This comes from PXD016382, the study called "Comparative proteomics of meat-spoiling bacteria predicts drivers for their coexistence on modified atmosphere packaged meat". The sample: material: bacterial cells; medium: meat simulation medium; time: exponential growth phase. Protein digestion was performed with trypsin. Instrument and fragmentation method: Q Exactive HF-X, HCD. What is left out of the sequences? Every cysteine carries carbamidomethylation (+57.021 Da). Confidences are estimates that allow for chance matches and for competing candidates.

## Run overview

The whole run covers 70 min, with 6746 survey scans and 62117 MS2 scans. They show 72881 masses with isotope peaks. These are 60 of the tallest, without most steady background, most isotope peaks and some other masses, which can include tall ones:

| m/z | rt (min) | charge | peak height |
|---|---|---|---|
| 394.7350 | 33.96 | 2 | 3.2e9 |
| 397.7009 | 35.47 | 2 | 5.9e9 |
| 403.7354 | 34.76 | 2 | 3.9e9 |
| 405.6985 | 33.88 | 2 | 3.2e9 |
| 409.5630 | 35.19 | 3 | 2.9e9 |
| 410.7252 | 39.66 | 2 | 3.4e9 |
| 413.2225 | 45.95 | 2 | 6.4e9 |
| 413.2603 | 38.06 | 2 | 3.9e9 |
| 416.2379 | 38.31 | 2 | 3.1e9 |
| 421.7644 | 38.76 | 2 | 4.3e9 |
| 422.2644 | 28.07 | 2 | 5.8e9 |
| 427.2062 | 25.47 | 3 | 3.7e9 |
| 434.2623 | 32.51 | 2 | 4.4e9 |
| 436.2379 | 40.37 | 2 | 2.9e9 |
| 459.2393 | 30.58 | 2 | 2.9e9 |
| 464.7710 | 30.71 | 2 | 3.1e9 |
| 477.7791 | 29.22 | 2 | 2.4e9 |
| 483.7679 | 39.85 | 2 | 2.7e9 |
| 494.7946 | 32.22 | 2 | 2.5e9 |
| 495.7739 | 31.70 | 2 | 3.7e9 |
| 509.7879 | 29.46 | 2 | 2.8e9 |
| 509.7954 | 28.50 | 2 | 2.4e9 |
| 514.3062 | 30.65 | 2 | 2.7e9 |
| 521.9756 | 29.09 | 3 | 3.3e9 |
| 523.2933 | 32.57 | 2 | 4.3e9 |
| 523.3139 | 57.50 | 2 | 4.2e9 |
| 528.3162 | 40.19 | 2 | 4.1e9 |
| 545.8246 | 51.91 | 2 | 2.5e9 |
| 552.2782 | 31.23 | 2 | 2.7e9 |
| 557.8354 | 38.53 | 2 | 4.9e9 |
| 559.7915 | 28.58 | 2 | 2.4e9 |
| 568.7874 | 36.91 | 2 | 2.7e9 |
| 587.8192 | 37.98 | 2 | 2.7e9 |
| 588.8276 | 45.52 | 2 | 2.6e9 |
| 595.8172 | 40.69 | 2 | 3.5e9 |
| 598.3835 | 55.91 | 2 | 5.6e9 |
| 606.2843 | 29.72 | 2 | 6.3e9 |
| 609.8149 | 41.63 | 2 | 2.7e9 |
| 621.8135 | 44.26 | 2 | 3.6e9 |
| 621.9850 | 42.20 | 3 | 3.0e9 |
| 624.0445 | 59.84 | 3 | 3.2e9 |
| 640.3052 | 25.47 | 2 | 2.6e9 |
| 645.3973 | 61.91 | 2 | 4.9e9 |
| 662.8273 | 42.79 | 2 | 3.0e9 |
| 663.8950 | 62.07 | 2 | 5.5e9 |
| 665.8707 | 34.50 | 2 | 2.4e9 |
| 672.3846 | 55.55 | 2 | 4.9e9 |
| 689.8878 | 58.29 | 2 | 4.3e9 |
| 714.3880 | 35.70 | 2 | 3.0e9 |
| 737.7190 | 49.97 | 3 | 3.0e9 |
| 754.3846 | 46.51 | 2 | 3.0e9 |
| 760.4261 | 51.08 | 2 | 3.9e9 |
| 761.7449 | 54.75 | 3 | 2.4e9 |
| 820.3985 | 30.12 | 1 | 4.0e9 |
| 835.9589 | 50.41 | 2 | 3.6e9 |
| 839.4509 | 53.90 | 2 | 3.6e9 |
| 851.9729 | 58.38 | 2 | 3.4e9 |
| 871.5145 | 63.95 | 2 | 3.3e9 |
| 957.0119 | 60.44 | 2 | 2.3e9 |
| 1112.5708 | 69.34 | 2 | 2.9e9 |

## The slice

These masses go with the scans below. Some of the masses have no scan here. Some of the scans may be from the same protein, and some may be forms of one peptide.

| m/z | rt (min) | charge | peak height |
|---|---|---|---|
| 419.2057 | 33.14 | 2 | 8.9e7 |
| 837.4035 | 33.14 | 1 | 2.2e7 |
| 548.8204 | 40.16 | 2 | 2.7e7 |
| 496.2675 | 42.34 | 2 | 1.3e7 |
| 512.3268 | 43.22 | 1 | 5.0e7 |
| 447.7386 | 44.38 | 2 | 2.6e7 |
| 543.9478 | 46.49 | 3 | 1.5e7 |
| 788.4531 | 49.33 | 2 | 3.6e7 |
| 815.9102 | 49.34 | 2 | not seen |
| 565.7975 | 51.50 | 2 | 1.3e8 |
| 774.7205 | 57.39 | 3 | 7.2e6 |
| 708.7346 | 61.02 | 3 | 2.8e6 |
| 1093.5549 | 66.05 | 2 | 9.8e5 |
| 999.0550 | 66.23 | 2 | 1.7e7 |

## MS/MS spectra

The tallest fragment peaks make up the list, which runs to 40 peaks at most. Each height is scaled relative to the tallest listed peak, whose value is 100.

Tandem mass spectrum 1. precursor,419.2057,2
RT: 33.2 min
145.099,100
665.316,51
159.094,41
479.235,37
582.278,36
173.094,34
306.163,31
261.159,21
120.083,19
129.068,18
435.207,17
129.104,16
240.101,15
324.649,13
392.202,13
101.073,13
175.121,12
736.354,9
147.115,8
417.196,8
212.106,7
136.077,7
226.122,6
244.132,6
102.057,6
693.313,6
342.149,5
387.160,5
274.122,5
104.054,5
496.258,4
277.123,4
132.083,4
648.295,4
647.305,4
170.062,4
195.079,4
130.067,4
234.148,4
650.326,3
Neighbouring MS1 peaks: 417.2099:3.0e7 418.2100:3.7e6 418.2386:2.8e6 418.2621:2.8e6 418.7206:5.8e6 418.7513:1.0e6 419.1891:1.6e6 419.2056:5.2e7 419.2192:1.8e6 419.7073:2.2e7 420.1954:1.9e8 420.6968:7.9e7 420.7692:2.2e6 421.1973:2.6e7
Possible sequences:
1. TAWSMNK (99%)
Peak identities: M immonium (104.054), y1-H2O (129.104), a2 (145.099), y1 (147.115), W immonium (159.094), b2 (173.094), y2-NH3 (244.132), y2 (261.159), internal-WS (274.122), y5-NH3²⁺ (324.649), y3 (392.202), y4 (479.235), y5-H2O (647.305), y5-NH3 (648.295), y5 (665.316), y6 (736.354)

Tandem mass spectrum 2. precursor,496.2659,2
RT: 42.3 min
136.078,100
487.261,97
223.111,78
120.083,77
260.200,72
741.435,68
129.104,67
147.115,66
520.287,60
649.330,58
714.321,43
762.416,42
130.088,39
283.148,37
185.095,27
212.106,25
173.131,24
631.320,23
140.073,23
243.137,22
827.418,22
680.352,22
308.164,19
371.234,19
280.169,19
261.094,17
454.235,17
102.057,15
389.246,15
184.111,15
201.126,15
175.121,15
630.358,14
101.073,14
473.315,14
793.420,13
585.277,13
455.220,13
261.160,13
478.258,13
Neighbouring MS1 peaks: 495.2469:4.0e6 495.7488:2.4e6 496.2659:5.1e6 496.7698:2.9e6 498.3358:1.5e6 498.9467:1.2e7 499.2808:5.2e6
Possible sequences:
1. QTLEMELK (99%)
Peak identities: a1 (101.073), E immonium (102.057), y1-H2O (129.104), y1-NH3 (130.088), y1 (147.115), b2-H2O (212.106), internal-LE (243.137), y2 (260.200), internal-EM (261.094), y3-H2O (371.234), y3 (389.246), b4-H2O (454.235), b4-NH3 (455.220), parent-H2O²⁺ (487.261), y4 (520.287), b5-H2O (585.277), y5-H2O (631.320), y5 (649.330), b6-H2O (714.321), y6 (762.416)

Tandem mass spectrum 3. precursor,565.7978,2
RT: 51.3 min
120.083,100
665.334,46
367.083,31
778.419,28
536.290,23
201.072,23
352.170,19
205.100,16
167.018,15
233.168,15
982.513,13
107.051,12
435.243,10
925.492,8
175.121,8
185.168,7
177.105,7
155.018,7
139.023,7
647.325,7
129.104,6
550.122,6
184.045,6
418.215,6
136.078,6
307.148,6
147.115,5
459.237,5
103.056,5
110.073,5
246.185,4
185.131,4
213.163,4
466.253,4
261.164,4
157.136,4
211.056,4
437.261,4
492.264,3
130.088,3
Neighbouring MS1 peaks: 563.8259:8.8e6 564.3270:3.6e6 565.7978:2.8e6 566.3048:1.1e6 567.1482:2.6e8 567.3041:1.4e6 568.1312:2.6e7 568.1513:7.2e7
Possible sequences: none found

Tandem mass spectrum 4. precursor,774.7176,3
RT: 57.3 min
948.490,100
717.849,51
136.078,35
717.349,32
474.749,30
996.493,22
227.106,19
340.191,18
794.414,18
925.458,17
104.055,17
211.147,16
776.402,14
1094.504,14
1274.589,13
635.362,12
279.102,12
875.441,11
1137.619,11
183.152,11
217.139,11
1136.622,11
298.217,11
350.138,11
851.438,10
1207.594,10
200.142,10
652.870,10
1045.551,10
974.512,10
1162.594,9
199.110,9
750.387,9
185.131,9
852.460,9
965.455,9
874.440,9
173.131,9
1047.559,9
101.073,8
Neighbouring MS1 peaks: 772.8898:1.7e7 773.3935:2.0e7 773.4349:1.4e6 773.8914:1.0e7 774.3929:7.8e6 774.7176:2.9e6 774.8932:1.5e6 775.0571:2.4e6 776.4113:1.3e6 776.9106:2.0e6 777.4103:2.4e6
Possible sequences:
1. EHIELTAMAYDVPTDIAFER selected as M+1 (90%)
Peak identities: M immonium (104.055), Y immonium (136.078), internal-IA (185.131), internal-PT (199.110), internal-YD (279.102), internal-AYD (350.138), y8²⁺ (474.749), y5 (635.362), y6 (750.387), b7-H2O (776.402), b7 (794.414), y7 (851.438), b8 (925.458), y8 (948.490), b9 (996.493), y9 (1047.559), y10 (1162.594), b11 (1274.589)

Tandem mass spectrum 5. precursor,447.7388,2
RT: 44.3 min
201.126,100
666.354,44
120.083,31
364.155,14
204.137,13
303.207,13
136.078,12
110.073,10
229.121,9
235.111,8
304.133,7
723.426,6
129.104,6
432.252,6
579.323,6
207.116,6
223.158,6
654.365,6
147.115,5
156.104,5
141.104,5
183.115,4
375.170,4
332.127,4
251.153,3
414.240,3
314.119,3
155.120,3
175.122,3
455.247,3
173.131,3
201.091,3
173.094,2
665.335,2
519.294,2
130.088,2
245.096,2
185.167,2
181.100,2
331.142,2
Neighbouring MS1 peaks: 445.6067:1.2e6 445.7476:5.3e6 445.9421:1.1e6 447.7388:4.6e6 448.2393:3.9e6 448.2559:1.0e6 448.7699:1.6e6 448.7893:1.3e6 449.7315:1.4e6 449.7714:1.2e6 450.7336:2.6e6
Possible sequences:
1. DISFEVGK (99%)
Peak identities: F immonium (120.083), y1-H2O (129.104), y1-NH3 (130.088), y1 (147.115), a2 (201.126), y2 (204.137), internal-SF-CO (207.116), b2 (229.121), internal-SF (235.111), y3 (303.207), internal-SFE (364.155), y4-H2O (414.240), y4 (432.252), y5 (579.323), y6 (666.354)

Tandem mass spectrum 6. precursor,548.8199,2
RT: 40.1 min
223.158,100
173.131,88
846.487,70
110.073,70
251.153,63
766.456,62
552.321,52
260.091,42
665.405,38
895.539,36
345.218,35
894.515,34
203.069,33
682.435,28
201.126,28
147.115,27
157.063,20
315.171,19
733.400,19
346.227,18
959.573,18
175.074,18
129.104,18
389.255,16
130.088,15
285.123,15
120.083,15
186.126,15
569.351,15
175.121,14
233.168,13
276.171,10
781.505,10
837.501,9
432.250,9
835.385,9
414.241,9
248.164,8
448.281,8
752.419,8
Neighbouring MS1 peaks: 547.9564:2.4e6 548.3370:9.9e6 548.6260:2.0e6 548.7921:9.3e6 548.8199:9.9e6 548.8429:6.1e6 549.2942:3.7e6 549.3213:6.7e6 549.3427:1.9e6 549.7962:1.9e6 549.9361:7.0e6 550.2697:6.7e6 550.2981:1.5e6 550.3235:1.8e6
Possible sequences:
1. HIIGLMSPTK (99%)
Peak identities: H immonium (110.073), y1-H2O (129.104), y1-NH3 (130.088), y1 (147.115), a2 (223.158), y2 (248.164), b2 (251.153), y3 (345.218), b3-H2O (346.227), y4-H2O (414.241), y4 (432.250), y7 (733.400), b7 (752.419), y8 (846.487), y9 (959.573)
Probably co-isolated: SDGATLYITR (2+), giving y1 (175.121), b2 (203.069), b3 (260.091), y2 (276.171), y3 (389.255), y4 (552.321), y5 (665.405), y6 (766.456), y8 (894.515)

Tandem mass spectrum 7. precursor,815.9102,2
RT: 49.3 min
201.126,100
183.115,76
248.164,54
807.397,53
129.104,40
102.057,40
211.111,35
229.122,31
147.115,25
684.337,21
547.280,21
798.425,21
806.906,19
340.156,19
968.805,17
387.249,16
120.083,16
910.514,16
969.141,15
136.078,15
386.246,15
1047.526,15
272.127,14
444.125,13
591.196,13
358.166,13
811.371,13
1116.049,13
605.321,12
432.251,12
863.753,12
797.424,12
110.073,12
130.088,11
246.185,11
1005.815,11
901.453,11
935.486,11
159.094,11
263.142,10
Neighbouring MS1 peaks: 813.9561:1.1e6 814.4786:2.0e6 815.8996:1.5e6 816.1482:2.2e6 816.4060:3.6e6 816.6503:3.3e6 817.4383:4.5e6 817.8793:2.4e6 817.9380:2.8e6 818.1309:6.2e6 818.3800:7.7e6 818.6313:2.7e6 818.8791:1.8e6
Possible sequences:
1. QCDGFILLHN[+0.9840]GEVK (99%)
Peak identities: E immonium (102.057), H immonium (110.073), F immonium (120.083), y1-H2O (129.104), y1-NH3 (130.088), y1 (147.115), y2 (246.185), y4 (432.251), b4-NH3 (444.125), y5 (547.280), b5-NH3 (591.196), y6 (684.337), y7 (797.424), parent-H2O²⁺ (806.906), parent-NH3²⁺ (807.397), y8 (910.514)

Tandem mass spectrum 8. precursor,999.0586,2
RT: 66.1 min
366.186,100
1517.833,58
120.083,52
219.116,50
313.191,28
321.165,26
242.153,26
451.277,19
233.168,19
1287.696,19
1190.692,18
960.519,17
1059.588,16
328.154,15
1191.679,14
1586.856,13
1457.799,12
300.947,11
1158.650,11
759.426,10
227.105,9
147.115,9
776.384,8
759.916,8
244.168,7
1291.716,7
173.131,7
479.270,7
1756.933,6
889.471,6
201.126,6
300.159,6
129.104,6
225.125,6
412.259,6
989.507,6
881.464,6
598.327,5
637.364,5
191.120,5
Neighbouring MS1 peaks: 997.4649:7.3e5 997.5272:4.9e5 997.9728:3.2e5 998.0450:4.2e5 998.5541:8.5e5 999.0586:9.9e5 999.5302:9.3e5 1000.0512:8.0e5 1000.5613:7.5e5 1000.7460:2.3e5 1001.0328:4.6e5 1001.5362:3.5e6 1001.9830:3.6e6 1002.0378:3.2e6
Possible sequences:
1. FAFIPETPVLYDELTLK selected as M+1 (90%)
Peak identities: F immonium (120.083), y1-H2O (129.104), y1 (147.115), a2 (191.120), b2 (219.116), internal-PE (227.105), internal-PET (328.154), b3 (366.186), a4 (451.277), b4 (479.270), y11-H2O²⁺ (637.364), y13²⁺ (759.426), y7 (881.464), y10 (1190.692), y11 (1291.716), y13 (1517.833)

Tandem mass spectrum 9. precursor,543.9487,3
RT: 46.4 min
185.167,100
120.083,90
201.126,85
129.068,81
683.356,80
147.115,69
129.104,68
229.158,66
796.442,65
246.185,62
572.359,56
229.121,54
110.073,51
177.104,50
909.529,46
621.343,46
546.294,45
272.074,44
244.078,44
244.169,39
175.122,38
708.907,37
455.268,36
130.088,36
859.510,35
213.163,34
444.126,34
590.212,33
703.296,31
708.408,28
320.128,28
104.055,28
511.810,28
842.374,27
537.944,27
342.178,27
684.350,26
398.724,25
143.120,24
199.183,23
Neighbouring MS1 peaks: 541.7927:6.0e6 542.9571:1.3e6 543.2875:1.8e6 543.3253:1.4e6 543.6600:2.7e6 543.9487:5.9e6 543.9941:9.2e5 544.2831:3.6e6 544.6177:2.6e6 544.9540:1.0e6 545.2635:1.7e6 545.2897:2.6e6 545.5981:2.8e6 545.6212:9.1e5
Compared with scan 7, this peptide measures about 0.98 Da lighter. Recurring here: that scan's y1 and y2. Shifted by that mass: that scan's y5 to 546.294, y6 to 683.356, y7 to 796.442, y8 to 909.529.
Possible sequences:
1. QCDGFILLHNGEVK (99%)
Peak identities: H immonium (110.073), F immonium (120.083), y1-H2O (129.104), y1-NH3 (130.088), y1 (147.115), internal-EV-CO (201.126), internal-EV (229.121), y2-NH3 (229.158), y2 (246.185), b2-NH3 (272.074), internal-DGF (320.128), y6²⁺ (342.178), y7²⁺ (398.724), b4-NH3 (444.126), y8²⁺ (455.268), y9²⁺ (511.810), parent-H2O³⁺ (537.944), y5 (546.294), b5-H2O (590.212), y6 (683.356), b6-H2O (703.296), y7 (796.442), y8 (909.529)

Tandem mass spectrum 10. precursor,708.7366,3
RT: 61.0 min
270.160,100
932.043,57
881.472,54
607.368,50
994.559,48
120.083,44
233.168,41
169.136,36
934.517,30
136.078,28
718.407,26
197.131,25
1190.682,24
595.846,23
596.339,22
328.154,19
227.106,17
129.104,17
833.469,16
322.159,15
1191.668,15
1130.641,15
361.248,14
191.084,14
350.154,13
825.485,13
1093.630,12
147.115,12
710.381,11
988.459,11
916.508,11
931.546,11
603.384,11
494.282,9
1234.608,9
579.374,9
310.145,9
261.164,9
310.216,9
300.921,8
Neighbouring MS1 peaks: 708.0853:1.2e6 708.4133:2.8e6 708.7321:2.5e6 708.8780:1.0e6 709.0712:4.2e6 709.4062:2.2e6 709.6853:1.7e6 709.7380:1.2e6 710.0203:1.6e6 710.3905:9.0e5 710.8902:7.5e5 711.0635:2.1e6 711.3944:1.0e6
Possible sequences:
1. KFAFIPETPVLYDELTLK (99%)
Peak identities: F immonium (120.083), y1-H2O (129.104), Y immonium (136.078), y1 (147.115), internal-PV-CO (169.136), internal-PV (197.131), internal-PE (227.106), internal-FI-CO (233.168), internal-FI (261.164), internal-PET-H2O (310.145), internal-PVL (310.216), internal-PET (328.154), y3 (361.248), b4 (494.282), a5 (579.374), y10²⁺ (595.846), y5 (603.384), b5 (607.368), y6 (718.407), b7 (833.469), y7 (881.472), b8-H2O (916.508), b8 (934.517), y8 (994.559), y9 (1093.630), b10 (1130.641), y10 (1190.682)

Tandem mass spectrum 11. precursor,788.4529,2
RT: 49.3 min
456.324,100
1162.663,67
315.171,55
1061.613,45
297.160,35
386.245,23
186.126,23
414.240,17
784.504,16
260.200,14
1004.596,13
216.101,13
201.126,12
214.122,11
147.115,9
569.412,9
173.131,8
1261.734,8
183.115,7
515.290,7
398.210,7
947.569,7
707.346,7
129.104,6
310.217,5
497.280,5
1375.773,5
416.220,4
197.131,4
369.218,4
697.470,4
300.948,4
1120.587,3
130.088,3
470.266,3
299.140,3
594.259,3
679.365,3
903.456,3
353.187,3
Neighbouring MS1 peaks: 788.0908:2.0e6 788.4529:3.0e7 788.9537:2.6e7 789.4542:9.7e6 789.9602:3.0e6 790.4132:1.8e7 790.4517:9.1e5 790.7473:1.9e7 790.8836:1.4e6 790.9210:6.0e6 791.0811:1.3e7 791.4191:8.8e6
Possible sequences:
1. VTNVTGGYSQIPVLK (99%)
Peak identities: y1-H2O (129.104), y1-NH3 (130.088), y1 (147.115), a2 (173.131), b2-H2O (183.115), internal-NV-CO (186.126), internal-PV (197.131), b2 (201.126), internal-NV (214.122), internal-TN (216.101), y2 (260.200), b3-H2O (297.160), internal-IPV (310.217), b3 (315.171), a4 (386.245), b4 (414.240), internal-TNVT (416.220), y4 (456.324), b5-H2O (497.280), b5 (515.290), y5 (569.412), y6 (697.470), y7 (784.504), y8 (947.569), y9 (1004.596), y10 (1061.613), b11 (1120.587), y11 (1162.663), y12 (1261.734), y13 (1375.773)

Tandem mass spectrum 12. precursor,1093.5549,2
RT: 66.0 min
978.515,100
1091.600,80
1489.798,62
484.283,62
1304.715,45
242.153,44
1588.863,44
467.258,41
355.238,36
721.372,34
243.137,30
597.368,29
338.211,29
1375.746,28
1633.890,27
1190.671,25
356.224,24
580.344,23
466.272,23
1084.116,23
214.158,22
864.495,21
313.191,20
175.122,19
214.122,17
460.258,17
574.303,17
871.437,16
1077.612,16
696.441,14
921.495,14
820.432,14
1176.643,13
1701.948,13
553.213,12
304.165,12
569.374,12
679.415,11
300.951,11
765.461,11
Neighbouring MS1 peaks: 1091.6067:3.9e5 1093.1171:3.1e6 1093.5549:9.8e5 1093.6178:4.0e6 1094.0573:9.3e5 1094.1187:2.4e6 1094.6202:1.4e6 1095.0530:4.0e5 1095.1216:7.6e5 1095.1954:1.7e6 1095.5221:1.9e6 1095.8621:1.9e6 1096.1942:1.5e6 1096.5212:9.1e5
Possible sequences:
1. GSFNM[+15.9949]PEATLDEIYIQLTK (60%)
2. something unlisted (40%)
Peak identities: b5 (553.213), y6 (765.461), y14 (1633.890)

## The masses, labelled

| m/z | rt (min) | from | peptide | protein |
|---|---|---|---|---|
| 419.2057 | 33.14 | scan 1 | TAWSMNK | DUF948 domain-containing protein (A0A2R8A2C8) |
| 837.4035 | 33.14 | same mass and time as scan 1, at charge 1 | TAWSMNK | DUF948 domain-containing protein (A0A2R8A2C8) |
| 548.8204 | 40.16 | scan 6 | HIIGLMSPTK | ABC transporter ATP-binding protein (A0A7Z8G547) |
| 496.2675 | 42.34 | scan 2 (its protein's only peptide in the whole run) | QTLEMELK | Tetratricopeptide repeat protein (A0A2R7ZYU7) (rests on one peptide) |
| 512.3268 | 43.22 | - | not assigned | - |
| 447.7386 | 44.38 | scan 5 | DISFEVGK | ABC transporter ATP-binding protein (A0A7Z8G547) |
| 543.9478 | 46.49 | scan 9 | QCDGFILLHNGEVK | ABC transporter ATP-binding protein (A0A7Z8G547) |
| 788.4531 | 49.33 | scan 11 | VTNVTGGYSQIPVLK | ABC transporter ATP-binding protein (A0A7Z8G547) |
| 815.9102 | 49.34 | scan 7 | QCDGFILLHN[+0.9840]GEVK | ABC transporter ATP-binding protein (A0A7Z8G547) |
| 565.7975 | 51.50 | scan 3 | not assigned | - |
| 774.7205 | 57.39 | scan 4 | EHIELTAMAYDVPTDIAFER selected as M+1 | ABC transporter ATP-binding protein (A0A7Z8G547) |
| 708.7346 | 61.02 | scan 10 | KFAFIPETPVLYDELTLK | ABC transporter ATP-binding protein (A0A7Z8G547) |
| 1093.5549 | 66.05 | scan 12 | GSFNM[+15.9949]PEATLDEIYIQLTK (uncertain) | ABC transporter ATP-binding protein (A0A7Z8G547), if the peptide is right |
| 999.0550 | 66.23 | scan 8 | FAFIPETPVLYDELTLK selected as M+1 | ABC transporter ATP-binding protein (A0A7Z8G547) |

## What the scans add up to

- Scans 4, 5, 6, 7, 8, 9, 10 and 11: 7 peptides of ABC transporter ATP-binding protein (CKN69_08440, A0A7Z8G547). These scans cover residues 5-27, 47-56, 76-113 and 199-212 of its 244 residues. Scan 12 may belong here too.